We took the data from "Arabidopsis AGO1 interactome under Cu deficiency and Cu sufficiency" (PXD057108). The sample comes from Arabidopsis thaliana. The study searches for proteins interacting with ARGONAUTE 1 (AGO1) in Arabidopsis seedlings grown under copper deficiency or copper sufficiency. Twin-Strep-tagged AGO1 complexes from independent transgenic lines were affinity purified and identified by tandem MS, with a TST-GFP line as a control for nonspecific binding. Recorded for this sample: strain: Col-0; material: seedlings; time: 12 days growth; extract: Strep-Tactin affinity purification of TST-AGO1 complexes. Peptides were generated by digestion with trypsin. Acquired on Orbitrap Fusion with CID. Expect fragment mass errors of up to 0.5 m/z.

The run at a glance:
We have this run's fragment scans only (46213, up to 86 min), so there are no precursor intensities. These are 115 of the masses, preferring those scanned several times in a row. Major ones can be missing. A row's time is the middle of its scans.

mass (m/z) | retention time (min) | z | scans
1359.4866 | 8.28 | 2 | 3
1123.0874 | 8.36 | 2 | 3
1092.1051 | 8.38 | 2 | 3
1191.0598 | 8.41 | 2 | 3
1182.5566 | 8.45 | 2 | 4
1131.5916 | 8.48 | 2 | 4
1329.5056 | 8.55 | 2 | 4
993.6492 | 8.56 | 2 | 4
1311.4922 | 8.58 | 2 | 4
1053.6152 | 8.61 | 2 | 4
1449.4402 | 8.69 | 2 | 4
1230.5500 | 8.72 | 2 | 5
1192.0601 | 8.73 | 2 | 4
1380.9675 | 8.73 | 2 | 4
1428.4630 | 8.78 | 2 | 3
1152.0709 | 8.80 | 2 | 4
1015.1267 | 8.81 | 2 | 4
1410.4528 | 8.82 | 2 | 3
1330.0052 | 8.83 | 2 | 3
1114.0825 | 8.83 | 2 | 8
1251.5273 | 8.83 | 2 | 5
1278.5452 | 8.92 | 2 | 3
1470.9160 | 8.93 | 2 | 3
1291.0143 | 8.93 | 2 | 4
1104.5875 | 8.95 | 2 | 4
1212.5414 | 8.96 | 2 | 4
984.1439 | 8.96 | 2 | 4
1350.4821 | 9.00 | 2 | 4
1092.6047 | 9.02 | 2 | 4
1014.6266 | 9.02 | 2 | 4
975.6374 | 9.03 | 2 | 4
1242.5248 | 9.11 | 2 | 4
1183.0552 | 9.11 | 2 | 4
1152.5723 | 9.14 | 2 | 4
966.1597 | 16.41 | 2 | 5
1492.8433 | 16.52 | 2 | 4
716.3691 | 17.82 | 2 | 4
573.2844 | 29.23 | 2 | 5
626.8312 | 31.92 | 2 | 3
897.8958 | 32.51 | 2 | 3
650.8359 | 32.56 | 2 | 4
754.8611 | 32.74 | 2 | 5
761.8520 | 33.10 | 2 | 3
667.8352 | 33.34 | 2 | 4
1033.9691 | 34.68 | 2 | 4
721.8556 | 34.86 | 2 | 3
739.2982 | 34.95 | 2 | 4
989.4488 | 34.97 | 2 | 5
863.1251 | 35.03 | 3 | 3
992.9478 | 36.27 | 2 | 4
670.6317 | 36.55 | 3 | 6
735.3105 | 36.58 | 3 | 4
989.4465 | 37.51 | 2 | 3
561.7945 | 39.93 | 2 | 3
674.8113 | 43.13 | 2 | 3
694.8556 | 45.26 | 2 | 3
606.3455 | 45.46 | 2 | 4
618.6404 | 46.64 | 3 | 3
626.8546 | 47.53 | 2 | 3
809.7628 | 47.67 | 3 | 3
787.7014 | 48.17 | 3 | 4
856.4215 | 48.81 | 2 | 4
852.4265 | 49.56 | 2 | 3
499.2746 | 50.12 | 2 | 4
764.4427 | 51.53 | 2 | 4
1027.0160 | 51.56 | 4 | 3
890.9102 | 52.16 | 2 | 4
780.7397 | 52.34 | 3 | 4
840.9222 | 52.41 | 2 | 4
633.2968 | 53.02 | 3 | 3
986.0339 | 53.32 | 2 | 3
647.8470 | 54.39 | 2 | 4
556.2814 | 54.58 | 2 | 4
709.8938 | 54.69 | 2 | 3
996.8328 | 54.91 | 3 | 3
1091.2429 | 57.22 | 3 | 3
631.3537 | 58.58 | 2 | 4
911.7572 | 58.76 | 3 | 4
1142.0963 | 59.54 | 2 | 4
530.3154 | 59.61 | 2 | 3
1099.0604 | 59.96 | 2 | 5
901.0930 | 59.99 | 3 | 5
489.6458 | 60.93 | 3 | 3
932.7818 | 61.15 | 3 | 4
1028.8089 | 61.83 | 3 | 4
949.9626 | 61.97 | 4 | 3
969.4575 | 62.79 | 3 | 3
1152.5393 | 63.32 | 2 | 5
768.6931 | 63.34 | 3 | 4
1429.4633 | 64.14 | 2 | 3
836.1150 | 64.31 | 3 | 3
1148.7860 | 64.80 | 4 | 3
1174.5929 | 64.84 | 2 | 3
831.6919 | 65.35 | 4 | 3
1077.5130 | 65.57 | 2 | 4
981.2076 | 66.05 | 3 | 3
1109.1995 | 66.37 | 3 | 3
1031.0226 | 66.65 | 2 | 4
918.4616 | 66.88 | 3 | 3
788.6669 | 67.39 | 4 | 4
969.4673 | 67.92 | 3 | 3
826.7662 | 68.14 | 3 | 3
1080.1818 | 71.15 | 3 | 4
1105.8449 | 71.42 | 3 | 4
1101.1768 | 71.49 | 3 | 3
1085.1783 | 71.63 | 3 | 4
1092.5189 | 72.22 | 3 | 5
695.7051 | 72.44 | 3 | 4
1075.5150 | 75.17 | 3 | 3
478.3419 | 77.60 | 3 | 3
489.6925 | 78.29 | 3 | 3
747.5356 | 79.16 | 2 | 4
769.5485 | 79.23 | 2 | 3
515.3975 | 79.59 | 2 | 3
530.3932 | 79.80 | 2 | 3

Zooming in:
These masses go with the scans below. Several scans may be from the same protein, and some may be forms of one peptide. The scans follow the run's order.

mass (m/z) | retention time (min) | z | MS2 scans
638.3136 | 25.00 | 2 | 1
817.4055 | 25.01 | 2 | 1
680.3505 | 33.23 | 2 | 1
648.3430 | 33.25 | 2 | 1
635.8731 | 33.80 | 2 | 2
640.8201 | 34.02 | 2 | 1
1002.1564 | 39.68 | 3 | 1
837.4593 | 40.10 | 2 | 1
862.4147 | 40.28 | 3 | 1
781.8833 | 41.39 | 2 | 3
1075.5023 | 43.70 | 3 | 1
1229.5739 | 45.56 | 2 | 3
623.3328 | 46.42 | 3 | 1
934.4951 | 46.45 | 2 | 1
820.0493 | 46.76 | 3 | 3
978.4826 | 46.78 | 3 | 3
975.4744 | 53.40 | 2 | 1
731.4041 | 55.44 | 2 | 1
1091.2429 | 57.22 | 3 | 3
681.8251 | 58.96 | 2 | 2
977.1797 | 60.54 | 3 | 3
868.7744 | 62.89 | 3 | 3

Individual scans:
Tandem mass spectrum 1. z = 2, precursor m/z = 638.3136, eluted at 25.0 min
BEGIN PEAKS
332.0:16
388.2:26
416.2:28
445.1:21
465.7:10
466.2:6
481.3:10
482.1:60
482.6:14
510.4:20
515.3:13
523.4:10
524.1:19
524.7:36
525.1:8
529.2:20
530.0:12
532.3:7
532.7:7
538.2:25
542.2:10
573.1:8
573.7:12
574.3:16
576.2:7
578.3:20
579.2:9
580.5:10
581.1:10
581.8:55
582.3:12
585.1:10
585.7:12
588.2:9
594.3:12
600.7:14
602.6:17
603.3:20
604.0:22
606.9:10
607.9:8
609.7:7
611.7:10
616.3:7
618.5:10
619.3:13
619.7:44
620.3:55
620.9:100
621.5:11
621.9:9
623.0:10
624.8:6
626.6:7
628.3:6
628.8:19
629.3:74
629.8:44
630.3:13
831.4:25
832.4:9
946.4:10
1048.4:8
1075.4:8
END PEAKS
Top candidate: LSEDGENDKLR - almost certain
From: Probable protein phosphatase 2C 21 (PPC4-2, O81716)
Peaks accounted for:
- y3, 416.2
- b4, 445.1
- y9 2+, 538.2
- y10 2+, 581.8
- y5-NH3, 628.3
- precursor-H2O 2+, 629.3
- y7, 831.4
- y7 M+1, 832.4
- y8, 946.4
- y9, 1075.4

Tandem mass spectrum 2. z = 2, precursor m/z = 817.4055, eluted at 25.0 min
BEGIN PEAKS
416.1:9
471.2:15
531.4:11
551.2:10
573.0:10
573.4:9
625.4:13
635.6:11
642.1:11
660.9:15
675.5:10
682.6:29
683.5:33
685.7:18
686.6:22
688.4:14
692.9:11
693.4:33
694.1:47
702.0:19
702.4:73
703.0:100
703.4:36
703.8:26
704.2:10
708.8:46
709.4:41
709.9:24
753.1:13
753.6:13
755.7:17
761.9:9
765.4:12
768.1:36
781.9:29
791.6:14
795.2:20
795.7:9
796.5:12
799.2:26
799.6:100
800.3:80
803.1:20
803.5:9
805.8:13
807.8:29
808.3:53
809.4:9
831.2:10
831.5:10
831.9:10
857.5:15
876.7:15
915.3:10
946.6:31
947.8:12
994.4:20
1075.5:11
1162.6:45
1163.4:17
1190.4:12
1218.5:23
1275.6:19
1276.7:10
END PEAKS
Compared with scan 1, this peptide measures about 358.18 Da heavier. The peaks in common include scan 1's y7, y8 and y9. Shifted by that mass: that scan's b4 to 803.5 (b7 here).
Top candidate: TEKLSEDGENDKLR - almost certain
From: Probable protein phosphatase 2C 21 (PPC4-2, O81716)
Peaks accounted for:
- y3 or y7 2+, 416.1
- y4, 531.4
- b6, 688.4
- y12 2+, 702.4
- b7, 803.5
- precursor-H2O 2+, 808.3
- y7, 831.5
- y8, 946.6
- y8 M+1, 947.8
- y9, 1075.5
- y10, 1162.6
- y10 M+1, 1163.4
- b11, 1218.5
- y11, 1275.6
- y11 M+1, 1276.7

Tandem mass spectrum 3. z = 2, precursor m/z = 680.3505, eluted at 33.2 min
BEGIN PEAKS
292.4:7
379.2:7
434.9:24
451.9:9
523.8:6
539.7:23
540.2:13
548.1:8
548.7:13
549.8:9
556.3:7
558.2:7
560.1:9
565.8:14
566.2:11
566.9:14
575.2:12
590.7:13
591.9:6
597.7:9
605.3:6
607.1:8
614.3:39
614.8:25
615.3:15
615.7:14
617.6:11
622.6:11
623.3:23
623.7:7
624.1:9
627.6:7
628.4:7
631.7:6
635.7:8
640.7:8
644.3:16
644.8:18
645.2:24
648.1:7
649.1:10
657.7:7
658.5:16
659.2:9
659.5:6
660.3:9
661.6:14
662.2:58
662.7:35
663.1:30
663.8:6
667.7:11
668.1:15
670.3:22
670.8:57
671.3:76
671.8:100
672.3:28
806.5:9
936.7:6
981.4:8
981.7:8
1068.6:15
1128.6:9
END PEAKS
Top candidate: YKSPVSSHELVN - about even
From: NAD(P)H-quinone oxidoreductase subunit K, chloroplastic (ndhK, P56756), if the peptide is right
Peaks accounted for:
- b2, 292.4
- b3, 379.2
- b5, 575.2
- b11 2+, 614.3
- b6-H2O, 644.3
- b6, 662.2
- precursor-H2O 2+, 671.8
- y9, 981.7
- y10, 1068.6
- b10, 1128.6

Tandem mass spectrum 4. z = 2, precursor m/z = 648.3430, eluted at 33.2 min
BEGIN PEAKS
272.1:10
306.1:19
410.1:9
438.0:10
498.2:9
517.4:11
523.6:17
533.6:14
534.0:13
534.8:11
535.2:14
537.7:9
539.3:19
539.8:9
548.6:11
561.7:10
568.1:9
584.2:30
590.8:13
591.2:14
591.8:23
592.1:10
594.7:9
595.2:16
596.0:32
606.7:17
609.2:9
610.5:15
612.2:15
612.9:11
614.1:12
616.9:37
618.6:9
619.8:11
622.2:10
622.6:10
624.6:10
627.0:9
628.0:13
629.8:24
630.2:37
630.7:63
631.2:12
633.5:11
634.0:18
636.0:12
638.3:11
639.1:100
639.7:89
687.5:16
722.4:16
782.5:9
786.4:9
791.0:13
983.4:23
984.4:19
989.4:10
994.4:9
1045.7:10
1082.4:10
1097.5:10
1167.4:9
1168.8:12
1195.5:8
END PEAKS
Top candidate: KAINFIQSSC[Carbamidomethyl]K - about even; or KALNFIQSSC[Carbamidomethyl]K - about even
These differ only by I and L, which have the same mass.
From: Ripening-related protein-like (Q8L8T0)
Peaks accounted for under the best match:
- y5-H2O, 591.2
- y5, 609.2
- precursor-H2O 2+, 639.1
- b6, 687.5
- y6, 722.4
- y8, 983.4
- b9, 989.4
- y10, 1167.4

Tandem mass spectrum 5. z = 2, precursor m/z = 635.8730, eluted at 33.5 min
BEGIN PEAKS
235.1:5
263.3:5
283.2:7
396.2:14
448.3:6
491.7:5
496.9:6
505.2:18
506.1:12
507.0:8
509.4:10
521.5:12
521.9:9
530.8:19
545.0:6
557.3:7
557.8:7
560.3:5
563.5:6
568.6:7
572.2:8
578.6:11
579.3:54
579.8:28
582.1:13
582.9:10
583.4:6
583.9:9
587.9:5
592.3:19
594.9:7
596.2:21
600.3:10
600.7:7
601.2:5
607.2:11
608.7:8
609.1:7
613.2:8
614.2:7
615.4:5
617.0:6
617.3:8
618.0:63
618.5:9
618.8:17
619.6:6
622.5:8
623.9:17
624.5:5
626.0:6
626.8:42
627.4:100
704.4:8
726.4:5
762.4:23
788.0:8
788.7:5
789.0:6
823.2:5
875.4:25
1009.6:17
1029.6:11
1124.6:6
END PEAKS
Top candidate: LPGKIEGQLTSK - almost certain
From: Phospholipase D beta 1 (PLDBETA1, P93733)
Peaks accounted for:
- b4, 396.2
- y4, 448.3
- b5, 509.4
- y10-H2O 2+, 521.9
- y10 2+, 530.8
- y11 2+, 579.3
- precursor-H2O 2+, 626.8
- y7, 762.4
- y8, 875.4
- b11, 1124.6

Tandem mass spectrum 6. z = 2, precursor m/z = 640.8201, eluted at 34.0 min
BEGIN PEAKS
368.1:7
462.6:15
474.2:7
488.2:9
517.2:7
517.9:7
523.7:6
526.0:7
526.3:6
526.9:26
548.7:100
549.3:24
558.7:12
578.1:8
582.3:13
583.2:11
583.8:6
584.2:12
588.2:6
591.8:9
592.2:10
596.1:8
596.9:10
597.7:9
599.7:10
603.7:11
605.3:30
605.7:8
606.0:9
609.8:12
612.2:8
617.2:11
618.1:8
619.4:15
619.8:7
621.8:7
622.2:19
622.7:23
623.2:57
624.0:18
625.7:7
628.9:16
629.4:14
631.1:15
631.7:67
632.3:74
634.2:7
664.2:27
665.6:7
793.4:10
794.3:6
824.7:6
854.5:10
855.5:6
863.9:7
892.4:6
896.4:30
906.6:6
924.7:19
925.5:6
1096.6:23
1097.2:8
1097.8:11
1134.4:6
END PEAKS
Top candidate: AIGDMEFKQNK - almost certain
From: Probable protein phosphatase 2C 21 (PPC4-2, O81716) (or a close relative)
Peaks accounted for:
- b5, 488.2
- y4, 517.2
- y9 2+, 548.7
- y10 2+, 605.3
- b6, 617.2
- precursor-H2O 2+, 632.3
- y5, 664.2
- y6, 793.4
- y6 M+1, 794.3
- b8, 892.4
- y7-H2O, 906.6
- y7, 924.7
- y7 M+1, 925.5
- y9, 1096.6
- b10, 1134.4

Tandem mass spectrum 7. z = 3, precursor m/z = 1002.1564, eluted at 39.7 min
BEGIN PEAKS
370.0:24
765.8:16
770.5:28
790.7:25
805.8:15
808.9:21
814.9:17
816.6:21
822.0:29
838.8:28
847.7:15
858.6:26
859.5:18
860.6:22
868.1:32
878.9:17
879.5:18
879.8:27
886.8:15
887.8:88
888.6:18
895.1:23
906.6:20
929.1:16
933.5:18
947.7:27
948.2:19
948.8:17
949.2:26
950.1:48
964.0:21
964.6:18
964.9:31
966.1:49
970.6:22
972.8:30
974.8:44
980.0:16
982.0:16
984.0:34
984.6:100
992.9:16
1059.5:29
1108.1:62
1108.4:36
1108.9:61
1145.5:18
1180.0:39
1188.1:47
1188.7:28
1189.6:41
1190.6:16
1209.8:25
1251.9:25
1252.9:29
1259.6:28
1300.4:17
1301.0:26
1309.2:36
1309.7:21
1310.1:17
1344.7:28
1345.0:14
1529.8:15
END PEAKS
Top candidate: GTGTANQC[Carbamidomethyl]PTIDGGSETFSFKPGKYAGKK - highly likely
From: Oxygen-evolving enhancer protein 1-1, chloroplastic (PSBO1, P23321)
Peaks accounted for:
- b25 3+, 868.1
- y17 2+, 895.1
- y20 2+, 1059.5
- y21 2+, 1108.1
- y22 2+, 1188.1
- y24 2+, 1309.2
- y25 2+, 1344.7

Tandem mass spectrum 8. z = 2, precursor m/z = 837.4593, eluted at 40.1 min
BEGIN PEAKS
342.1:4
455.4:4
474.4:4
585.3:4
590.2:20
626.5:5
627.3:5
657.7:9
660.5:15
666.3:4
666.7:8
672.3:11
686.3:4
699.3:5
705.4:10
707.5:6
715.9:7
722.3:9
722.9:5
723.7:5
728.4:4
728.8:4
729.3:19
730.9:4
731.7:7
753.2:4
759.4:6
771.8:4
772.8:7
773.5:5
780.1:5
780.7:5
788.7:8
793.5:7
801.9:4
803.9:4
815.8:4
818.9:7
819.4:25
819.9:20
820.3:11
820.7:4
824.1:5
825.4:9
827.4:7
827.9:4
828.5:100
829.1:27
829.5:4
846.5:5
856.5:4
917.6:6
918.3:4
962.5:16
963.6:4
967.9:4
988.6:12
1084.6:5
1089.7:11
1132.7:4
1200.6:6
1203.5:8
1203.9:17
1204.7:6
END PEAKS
Top candidate: ENVKNTAASVGEITLK - almost certain
From: Oxygen-evolving enhancer protein 1-1, chloroplastic (PSBO1, P23321) (or a close relative)
Peaks accounted for:
- y4, 474.4
- b5, 585.3
- y13-H2O 2+ or b13 2+, 657.7
- y6, 660.5
- a7, 729.3
- y8, 846.5
- y9, 917.6
- y10, 988.6
- y11, 1089.7
- b12, 1200.6
- y12, 1203.9

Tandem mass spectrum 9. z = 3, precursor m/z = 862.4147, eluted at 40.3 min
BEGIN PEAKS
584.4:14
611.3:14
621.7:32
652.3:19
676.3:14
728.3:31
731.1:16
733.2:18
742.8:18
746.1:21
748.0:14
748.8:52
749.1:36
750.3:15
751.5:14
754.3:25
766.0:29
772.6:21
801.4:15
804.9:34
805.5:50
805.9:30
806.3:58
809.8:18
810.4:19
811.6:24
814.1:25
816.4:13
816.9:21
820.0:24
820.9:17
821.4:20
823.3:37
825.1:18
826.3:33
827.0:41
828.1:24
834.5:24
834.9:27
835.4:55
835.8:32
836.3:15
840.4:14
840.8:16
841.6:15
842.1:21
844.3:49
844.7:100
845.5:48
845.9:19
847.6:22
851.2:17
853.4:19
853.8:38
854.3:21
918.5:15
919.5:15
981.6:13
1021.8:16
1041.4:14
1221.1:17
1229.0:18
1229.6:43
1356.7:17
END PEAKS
Top candidate: KGTGTANQC[Carbamidomethyl]PTIDGGSETFSFKPGK - about even
From: Oxygen-evolving enhancer protein 1-1, chloroplastic (PSBO1, P23321), if the peptide is right
Peaks accounted for:
- y12 2+, 621.7
- y7, 810.4
- y24 3+, 820.0
- y16 2+, 834.5
- b9, 918.5
- y24 2+, 1229.0
- y13, 1356.7

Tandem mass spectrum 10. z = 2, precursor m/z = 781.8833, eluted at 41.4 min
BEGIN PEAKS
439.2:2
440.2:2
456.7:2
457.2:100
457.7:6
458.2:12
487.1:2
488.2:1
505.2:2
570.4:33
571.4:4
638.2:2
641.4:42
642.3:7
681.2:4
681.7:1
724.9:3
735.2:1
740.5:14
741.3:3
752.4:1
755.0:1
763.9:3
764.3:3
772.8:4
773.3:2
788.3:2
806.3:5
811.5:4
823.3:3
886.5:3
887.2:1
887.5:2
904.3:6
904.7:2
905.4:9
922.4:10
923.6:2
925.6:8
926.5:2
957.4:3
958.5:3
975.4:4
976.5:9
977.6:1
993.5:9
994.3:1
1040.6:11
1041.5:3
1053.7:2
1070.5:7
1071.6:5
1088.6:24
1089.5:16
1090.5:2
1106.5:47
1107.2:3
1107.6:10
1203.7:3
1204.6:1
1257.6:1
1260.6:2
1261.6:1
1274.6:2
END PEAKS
Top candidate: GGSTGYDNAVALPAGGR - almost certain
From: Oxygen-evolving enhancer protein 1-1, chloroplastic (PSBO1, P23321) (or a close relative)
Peaks accounted for:
- y5, 457.2
- b6-H2O, 505.2
- y6, 570.4
- y6 M+1, 571.4
- b7, 638.2
- y7, 641.4
- y7 M+1, 642.3
- y15 2+, 724.9
- y8, 740.5
- y8 M+1, 741.3
- b9-NH3, 806.3
- y9, 811.5
- b9, 823.3
- b10-H2O, 904.3
- b10-NH3, 905.4
- b10, 922.4
- y10, 925.6
- y10 M+1, 926.5
- b11-H2O, 975.4
- b11-NH3, 976.5
- b11-NH3 M+1, 977.6
- b11, 993.5
- b11 M+1, 994.3
- y11, 1040.6
- y11 M+1, 1041.5
- b12-H2O, 1088.6
- b12, 1106.5
- b14, 1274.6

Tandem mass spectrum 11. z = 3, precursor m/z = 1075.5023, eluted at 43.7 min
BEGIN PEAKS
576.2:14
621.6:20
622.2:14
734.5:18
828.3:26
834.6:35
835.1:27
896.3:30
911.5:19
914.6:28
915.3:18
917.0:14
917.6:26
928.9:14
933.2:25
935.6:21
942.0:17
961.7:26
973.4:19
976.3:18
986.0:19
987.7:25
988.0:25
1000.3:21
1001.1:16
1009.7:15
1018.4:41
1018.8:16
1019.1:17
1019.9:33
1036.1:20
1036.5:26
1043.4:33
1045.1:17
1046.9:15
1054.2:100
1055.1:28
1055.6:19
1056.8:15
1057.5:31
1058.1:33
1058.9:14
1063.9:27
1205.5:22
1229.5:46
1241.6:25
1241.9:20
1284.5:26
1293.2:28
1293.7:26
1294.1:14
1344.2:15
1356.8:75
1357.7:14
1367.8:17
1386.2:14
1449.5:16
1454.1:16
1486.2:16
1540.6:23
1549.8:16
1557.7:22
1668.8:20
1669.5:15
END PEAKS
Top candidate: TYM[Oxidation]EVKGTGTANQC[Carbamidomethyl]PTIDGGSETFSFKPGK - highly likely
From: Oxygen-evolving enhancer protein 1-1, chloroplastic (PSBO1, P23321)
Peaks accounted for:
- y5, 576.2
- y12 2+, 621.6
- b5-H2O, 622.2
- b15 2+, 828.3
- y16 2+, 834.6
- y8, 911.5
- y17 2+, 914.6
- y28 3+, 987.7
- y24 2+, 1229.5
- y12, 1241.6
- y25 2+, 1293.2
- y13, 1356.8
- y13 M+1, 1357.7
- b14-NH3, 1540.6
- b14, 1557.7

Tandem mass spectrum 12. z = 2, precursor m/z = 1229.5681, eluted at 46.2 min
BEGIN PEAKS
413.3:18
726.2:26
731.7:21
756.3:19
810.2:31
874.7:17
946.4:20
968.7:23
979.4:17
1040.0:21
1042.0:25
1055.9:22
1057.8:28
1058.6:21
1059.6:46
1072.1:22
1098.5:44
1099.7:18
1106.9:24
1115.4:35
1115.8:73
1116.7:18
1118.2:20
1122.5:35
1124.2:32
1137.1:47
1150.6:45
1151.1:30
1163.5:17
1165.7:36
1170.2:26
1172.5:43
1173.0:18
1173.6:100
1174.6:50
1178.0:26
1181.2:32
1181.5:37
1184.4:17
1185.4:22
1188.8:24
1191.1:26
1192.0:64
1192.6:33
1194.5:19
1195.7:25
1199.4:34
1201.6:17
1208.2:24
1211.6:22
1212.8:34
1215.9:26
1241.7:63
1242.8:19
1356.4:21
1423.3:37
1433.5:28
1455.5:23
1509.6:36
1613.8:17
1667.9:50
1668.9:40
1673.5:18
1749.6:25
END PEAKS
Top candidate: GTGTANQ[Deamidated]C[Carbamidomethyl]PTIDGGSETFSFKPGK - about even; or GTGTAN[Deamidated]QC[Carbamidomethyl]PTIDGGSETFSFKPGK - less likely
The fragments leave the site open.
From: Oxygen-evolving enhancer protein 1-1, chloroplastic (PSBO1, P23321), if the peptide is right
Peaks accounted for under the best match:
- y7, 810.2
- y18 2+, 979.4
- y21 2+, 1122.5
- y22 2+, 1150.6
- y12, 1241.7
- y12 M+1, 1242.8
- y16, 1667.9
- y16 M+1, 1668.9

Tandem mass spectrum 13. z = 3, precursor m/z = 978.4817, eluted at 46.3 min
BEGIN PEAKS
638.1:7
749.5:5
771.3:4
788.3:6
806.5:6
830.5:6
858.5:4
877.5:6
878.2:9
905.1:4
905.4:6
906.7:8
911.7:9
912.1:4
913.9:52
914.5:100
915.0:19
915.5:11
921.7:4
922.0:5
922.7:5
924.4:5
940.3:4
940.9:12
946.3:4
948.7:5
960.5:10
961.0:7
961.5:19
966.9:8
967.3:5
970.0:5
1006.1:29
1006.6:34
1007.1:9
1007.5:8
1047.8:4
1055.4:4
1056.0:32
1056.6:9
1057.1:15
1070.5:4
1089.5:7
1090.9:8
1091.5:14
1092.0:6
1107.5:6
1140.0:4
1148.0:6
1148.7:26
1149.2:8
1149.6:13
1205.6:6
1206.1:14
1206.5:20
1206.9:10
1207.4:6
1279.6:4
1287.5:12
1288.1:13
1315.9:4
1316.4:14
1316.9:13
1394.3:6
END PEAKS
Top candidate: GGSTGYDNAVALPAGGRGDEEELVKEN[Deamidated]VK - less likely
From: Oxygen-evolving enhancer protein 1-1, chloroplastic (PSBO1, P23321), if the peptide is right
Peaks accounted for:
- y26 3+, 911.7
- y17 2+, 914.5
- y19 2+, 1006.6
- y20 2+, 1056.0
- b12-NH3, 1089.5
- y21 2+, 1091.5
- y22 2+, 1148.7
- y23 2+, 1206.5
- y24 2+, 1288.1
- y25 2+, 1316.4
- b28 2+, 1394.3

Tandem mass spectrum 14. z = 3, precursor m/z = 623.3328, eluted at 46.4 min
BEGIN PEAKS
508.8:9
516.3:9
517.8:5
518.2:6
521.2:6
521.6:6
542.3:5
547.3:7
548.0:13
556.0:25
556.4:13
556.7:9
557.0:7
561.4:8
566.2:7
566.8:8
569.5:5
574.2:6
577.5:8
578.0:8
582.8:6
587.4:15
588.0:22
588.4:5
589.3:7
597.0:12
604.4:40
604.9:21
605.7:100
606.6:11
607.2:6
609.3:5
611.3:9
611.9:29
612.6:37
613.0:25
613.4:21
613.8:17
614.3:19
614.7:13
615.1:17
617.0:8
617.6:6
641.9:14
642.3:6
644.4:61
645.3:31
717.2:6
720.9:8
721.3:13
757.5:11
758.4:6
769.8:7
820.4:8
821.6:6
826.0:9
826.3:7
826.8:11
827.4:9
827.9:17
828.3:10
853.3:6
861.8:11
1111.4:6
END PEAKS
Top candidate: NLHLNGNYGGALGANALAK - almost certain
From: RNI-like superfamily protein (EMB2004, Q93ZV8)
Peaks accounted for:
- y5, 516.3
- b11 2+, 556.4
- b5-H2O, 574.2
- y6, 587.4
- b12 2+, 612.6
- y7, 644.4
- y7 M+1, 645.3
- y8, 757.5
- y8 M+1, 758.4
- b17 2+, 826.0
- b18 2+, 861.8
- b11, 1111.4

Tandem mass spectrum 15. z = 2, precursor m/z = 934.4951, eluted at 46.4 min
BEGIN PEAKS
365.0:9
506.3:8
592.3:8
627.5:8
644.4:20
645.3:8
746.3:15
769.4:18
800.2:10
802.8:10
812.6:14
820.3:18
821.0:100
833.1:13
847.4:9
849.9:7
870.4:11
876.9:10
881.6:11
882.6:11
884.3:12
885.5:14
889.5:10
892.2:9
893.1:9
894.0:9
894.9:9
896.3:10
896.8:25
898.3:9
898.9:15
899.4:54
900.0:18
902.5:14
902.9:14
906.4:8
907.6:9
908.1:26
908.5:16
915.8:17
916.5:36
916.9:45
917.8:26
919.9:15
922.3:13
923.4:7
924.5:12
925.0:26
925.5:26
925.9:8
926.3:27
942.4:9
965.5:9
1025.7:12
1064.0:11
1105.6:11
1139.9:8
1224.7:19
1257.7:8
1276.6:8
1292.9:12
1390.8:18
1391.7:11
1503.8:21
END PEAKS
Top candidate: NLHLNGNYGGALGANALAK - almost certain
From: RNI-like superfamily protein (EMB2004, Q93ZV8)
Peaks accounted for:
- b3, 365.0
- b5, 592.3
- y7-NH3, 627.5
- y7, 644.4
- y7 M+1, 645.3
- b7-NH3, 746.3
- y17 2+, 821.0
- y10, 885.5
- b8-H2O, 908.5
- y11, 942.4
- b9-H2O, 965.5
- y12, 1105.6
- b12, 1224.7
- y14, 1276.6
- y15, 1390.8
- y15 M+1, 1391.7
- y16, 1503.8

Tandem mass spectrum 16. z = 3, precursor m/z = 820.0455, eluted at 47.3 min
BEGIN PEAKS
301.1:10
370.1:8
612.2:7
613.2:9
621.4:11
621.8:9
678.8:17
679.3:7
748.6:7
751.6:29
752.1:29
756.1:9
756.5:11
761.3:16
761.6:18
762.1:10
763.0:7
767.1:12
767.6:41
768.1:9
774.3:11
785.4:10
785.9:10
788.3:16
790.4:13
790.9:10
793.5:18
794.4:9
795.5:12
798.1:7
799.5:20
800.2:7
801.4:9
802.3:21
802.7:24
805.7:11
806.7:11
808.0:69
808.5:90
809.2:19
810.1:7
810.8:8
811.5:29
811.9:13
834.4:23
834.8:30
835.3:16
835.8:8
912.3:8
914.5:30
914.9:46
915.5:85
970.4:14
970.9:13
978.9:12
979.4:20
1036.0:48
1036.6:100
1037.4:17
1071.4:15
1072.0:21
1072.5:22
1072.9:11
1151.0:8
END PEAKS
Top candidate: not identified

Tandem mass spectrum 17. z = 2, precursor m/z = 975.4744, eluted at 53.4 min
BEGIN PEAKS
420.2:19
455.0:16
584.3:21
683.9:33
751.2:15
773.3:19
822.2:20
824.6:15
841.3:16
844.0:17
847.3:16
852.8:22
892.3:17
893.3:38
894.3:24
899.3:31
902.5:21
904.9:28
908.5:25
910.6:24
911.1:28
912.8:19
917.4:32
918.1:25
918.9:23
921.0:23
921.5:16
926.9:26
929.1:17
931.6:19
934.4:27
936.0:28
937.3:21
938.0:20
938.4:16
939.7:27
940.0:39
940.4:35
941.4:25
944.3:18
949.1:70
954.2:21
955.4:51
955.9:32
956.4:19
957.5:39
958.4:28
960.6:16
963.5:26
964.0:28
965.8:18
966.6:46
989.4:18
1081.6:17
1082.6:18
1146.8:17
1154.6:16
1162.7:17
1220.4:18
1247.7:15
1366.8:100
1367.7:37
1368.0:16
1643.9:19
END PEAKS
Top candidate: FC[Carbamidomethyl]FEPTSFTVKADSVSK - highly likely
From: Oxygen-evolving enhancer protein 1-1, chloroplastic (PSBO1, P23321) (or a close relative)
Peaks accounted for:
- y4, 420.2
- b3, 455.0
- b4, 584.3
- y13 2+, 683.9
- y15 2+, 822.2
- a7, 841.3
- y9, 934.4
- precursor-H2O 2+, 966.6
- y10, 1081.6
- y13, 1366.8
- y13 M+1, 1367.7

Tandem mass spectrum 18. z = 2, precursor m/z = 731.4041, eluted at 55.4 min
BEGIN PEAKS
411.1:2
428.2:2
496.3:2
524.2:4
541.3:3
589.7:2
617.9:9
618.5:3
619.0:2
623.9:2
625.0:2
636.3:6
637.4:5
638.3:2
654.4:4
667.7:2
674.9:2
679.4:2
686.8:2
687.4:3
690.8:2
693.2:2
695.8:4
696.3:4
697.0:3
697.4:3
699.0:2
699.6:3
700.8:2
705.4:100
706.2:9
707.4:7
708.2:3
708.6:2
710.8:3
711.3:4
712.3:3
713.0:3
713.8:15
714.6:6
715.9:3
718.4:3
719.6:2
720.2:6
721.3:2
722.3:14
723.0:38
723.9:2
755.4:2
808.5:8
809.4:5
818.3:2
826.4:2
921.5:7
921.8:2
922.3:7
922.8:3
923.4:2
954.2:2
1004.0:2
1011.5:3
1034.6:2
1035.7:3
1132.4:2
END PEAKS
Top candidate: QADLILTAGTVTMK - highly likely
From: NAD(P)H-quinone oxidoreductase subunit K, chloroplastic (ndhK, P56756)
Peaks accounted for:
- b5-NH3, 524.2
- b5, 541.3
- b6, 654.4
- precursor-H2O 2+, 722.3
- b8, 826.4
- y9, 921.5
- y10, 1034.6

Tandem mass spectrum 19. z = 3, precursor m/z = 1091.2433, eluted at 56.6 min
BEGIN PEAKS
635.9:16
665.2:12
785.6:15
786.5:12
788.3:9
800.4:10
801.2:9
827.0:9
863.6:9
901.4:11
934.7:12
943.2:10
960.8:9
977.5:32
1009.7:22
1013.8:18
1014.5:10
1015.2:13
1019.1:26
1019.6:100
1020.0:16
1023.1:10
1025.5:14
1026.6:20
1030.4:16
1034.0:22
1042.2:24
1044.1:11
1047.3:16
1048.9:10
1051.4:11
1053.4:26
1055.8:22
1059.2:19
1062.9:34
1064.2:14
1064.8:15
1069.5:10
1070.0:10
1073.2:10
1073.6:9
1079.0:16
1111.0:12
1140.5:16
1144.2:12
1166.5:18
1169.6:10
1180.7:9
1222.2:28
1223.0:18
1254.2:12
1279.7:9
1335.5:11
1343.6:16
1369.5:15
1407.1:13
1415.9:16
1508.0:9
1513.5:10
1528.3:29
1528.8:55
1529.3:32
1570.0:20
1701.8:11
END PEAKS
Top candidate: SKPETGEVIGVFESLQPSDTDLGAKVPKDVK with an M+1 precursor - more likely than not
From: Oxygen-evolving enhancer protein 1-1, chloroplastic (PSBO1, P23321) (or a close relative), if the peptide is right
Peaks accounted for:
- y12 2+, 635.9
- y15 2+, 785.6
- b18-H2O 2+, 934.7
- y19 2+, 1014.5
- y29 3+, 1019.6
- b20 2+, 1051.4
- y11, 1169.6
- y23 2+, 1222.2
- b26 2+, 1343.6
- b29 2+, 1513.5
- y29 2+, 1528.8
- y15, 1570.0
- b16, 1701.8

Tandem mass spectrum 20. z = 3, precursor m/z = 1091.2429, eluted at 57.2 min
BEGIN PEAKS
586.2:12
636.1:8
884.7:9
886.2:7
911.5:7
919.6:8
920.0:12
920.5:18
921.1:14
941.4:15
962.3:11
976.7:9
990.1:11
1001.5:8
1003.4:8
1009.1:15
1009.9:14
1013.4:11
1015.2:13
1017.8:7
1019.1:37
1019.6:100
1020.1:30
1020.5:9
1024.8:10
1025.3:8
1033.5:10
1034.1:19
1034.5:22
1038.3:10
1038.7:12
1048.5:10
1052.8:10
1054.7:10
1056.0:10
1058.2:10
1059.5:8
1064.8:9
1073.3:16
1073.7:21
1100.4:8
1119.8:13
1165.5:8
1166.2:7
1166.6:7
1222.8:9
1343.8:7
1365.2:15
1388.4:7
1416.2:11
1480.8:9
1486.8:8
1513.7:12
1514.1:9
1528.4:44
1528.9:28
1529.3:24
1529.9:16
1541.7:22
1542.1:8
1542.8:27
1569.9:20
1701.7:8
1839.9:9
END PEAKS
Top candidate: SKPETGEVIGVFESLQPSDTDLGAKVPKDVK with an M+1 precursor - more likely than not; or SKPETGEVIGVFESLQ[Deamidated]PSDTDLGAKVPKDVK - less likely
Either deamidation, or the instrument picked a heavier isotope.
From: Oxygen-evolving enhancer protein 1-1, chloroplastic (PSBO1, P23321) (or a close relative)
Peaks accounted for under the best match:
- y5, 586.2
- y12 2+, 636.1
- y8, 884.7
- y9 or b9, 941.4
- b19 2+, 1001.5
- y29 3+, 1019.6
- y10, 1054.7
- b22 2+ or y22 2+, 1165.5
- y26 2+, 1365.2
- b29 2+, 1513.7
- y29 2+, 1528.4
- y15, 1569.9
- b16, 1701.7

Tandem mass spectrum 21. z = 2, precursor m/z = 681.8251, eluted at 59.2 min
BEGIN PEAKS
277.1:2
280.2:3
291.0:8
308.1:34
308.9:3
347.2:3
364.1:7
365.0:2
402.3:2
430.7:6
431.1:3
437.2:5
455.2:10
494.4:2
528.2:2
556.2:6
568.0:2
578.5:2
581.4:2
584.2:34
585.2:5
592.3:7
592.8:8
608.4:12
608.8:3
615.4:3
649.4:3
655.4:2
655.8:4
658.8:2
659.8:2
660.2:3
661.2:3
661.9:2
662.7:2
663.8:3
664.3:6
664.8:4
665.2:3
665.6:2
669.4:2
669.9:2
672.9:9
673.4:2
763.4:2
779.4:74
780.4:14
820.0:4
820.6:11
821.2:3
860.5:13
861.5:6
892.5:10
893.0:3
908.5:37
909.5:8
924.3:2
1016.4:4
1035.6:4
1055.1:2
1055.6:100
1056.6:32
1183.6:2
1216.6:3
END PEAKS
Relative to scan 17, this peptide measures about 587.30 Da lighter. The peaks in common include that scan's b3 and b4. Shifted by that mass: that scan's y9 to 347.2 (y3 here), y13 to 779.4 (y7 here).
Top candidate: FC[Carbamidomethyl]FEPTSFTVK - almost certain
From: Oxygen-evolving enhancer protein 1-1, chloroplastic (PSBO1, P23321) (or a close relative)
Peaks accounted for:
- a2, 280.2
- y5 2+ or b2-NH3, 291.0
- b2, 308.1
- y3, 347.2
- b3-H2O, 437.2
- b3, 455.2
- a4, 556.2
- b4, 584.2
- b4 M+1, 585.2
- y10 2+, 608.4
- precursor-H2O 2+, 672.9
- y7, 779.4
- y7 M+1, 780.4
- y8, 908.5
- y8 M+1, 909.5
- b8, 1016.4
- y9, 1055.6
- y9 M+1, 1056.6
- b10, 1216.6

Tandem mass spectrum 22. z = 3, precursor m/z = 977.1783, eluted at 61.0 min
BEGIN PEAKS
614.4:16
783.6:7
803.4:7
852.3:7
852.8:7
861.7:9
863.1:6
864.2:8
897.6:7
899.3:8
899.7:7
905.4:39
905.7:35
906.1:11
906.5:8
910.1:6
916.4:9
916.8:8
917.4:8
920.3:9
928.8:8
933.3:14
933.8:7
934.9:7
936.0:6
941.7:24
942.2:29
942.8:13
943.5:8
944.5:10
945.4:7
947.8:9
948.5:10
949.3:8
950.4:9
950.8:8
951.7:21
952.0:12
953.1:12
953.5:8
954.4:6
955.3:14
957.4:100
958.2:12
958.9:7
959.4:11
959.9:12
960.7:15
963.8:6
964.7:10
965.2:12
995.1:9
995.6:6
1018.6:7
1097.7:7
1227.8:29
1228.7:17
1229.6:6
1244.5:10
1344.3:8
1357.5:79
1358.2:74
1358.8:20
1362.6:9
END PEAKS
Top candidate: SKPETGEVIGVFESLQPSDTDLGAKVPK with an M+1 precursor - less likely
From: Oxygen-evolving enhancer protein 1-1, chloroplastic (PSBO1, P23321) (or a close relative), if the peptide is right
Peaks accounted for:
- y26 3+, 905.4
- y17 2+, 916.4
- b18 2+, 943.5
- b11, 1097.7
- y12, 1227.8
- y12 M+1, 1228.7
- b12 or y24 2+, 1244.5
- y26 2+, 1357.5

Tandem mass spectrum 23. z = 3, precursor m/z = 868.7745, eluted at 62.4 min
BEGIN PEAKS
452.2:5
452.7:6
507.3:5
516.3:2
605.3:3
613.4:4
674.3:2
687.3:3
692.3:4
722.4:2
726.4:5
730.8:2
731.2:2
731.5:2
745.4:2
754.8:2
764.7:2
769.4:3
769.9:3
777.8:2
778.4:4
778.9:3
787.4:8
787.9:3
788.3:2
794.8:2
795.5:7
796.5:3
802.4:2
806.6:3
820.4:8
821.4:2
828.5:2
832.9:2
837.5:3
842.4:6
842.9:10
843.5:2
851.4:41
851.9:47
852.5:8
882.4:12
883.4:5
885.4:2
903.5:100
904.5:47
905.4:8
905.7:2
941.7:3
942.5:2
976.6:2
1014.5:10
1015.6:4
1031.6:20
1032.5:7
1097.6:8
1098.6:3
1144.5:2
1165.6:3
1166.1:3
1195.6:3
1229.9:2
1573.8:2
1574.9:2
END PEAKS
Top candidate: SKPETGEVIGVFESLQPSDTDLGAK - highly likely
From: Oxygen-evolving enhancer protein 1-1, chloroplastic (PSBO1, P23321) (or a close relative)
Peaks accounted for:
- b13 2+, 687.3
- b14 2+, 730.8
- b15 2+, 787.4
- y8, 806.6
- b8, 828.5
- b16 2+, 851.9
- y9-H2O, 885.4
- y9, 903.5
- y9 M+1, 904.5
- b9, 941.7
- y10-NH3, 1014.5
- y10-NH3 M+1, 1015.6
- y10, 1031.6
- y10 M+1, 1032.5
- b11, 1097.6
- b11 M+1, 1098.6
- y11, 1144.5
- b22 2+, 1165.6
- b24 2+, 1229.9
- b15, 1573.8
- b15 M+1, 1574.9

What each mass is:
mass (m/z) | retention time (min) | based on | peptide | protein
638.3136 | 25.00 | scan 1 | LSEDGENDKLR | PPC4-2
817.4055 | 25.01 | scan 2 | TEKLSEDGENDKLR | PPC4-2
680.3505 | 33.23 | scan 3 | YKSPVSSHELVN (only a guess) | ndhK, if the peptide is right
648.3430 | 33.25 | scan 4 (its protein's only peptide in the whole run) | KAINFIQSSC[Carbamidomethyl]K (I or L uncertain) | Ripening-related protein-like (Q8L8T0) (rests on one peptide)
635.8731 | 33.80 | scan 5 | LPGKIEGQLTSK | PLDBETA1
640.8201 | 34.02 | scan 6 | AIGDMEFKQNK | PPC4-2 (or a close relative)
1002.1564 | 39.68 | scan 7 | GTGTANQC[Carbamidomethyl]PTIDGGSETFSFKPGKYAGKK | PSBO1
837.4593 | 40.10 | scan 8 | ENVKNTAASVGEITLK | PSBO1 (or a close relative)
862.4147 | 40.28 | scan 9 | KGTGTANQC[Carbamidomethyl]PTIDGGSETFSFKPGK (uncertain) | PSBO1, if the peptide is right
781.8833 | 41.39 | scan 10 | GGSTGYDNAVALPAGGR | PSBO1 (or a close relative)
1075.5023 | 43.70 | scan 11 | TYM[Oxidation]EVKGTGTANQC[Carbamidomethyl]PTIDGGSETFSFKPGK | PSBO1
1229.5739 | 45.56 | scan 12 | GTGTANQ[Deamidated]C[Carbamidomethyl]PTIDGGSETFSFKPGK (only a guess) | PSBO1, if the peptide is right
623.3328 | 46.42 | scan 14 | NLHLNGNYGGALGANALAK | RNI-like superfamily protein (Q93ZV8)
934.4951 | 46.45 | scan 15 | NLHLNGNYGGALGANALAK | RNI-like superfamily protein (Q93ZV8)
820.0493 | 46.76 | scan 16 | unassigned | -
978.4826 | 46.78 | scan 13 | GGSTGYDNAVALPAGGRGDEEELVKEN[Deamidated]VK (only a guess) | PSBO1, if the peptide is right
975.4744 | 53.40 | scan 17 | FC[Carbamidomethyl]FEPTSFTVKADSVSK | PSBO1 (or a close relative)
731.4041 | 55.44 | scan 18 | QADLILTAGTVTMK | ndhK
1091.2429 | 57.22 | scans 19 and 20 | SKPETGEVIGVFESLQPSDTDLGAKVPKDVK with an M+1 precursor (uncertain) | PSBO1 (or a close relative), if the peptide is right
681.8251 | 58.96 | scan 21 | FC[Carbamidomethyl]FEPTSFTVK | PSBO1 (or a close relative)
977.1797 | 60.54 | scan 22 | SKPETGEVIGVFESLQPSDTDLGAKVPK with an M+1 precursor (only a guess) | PSBO1 (or a close relative), if the peptide is right
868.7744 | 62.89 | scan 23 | SKPETGEVIGVFESLQPSDTDLGAK | PSBO1 (or a close relative)

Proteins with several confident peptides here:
- Scans 1, 2 and 6: 3 peptides of Probable protein phosphatase 2C 21 (PPC4-2, O81716). These scans cover residues 10-23 and 230-240 of its 355 residues. 1 of the peptides could also come from a close relative.
- Scans 7, 8, 10, 11, 17, 20, 21 and 23: 8 peptides of Oxygen-evolving enhancer protein 1-1, chloroplastic (PSBO1, P23321). These scans cover residues 101-152, 248-264, 273-288 and 292-322 of its 332 residues. 6 of the peptides could also come from a close relative. Scans 9, 12, 13, 19 and 22 may belong here too.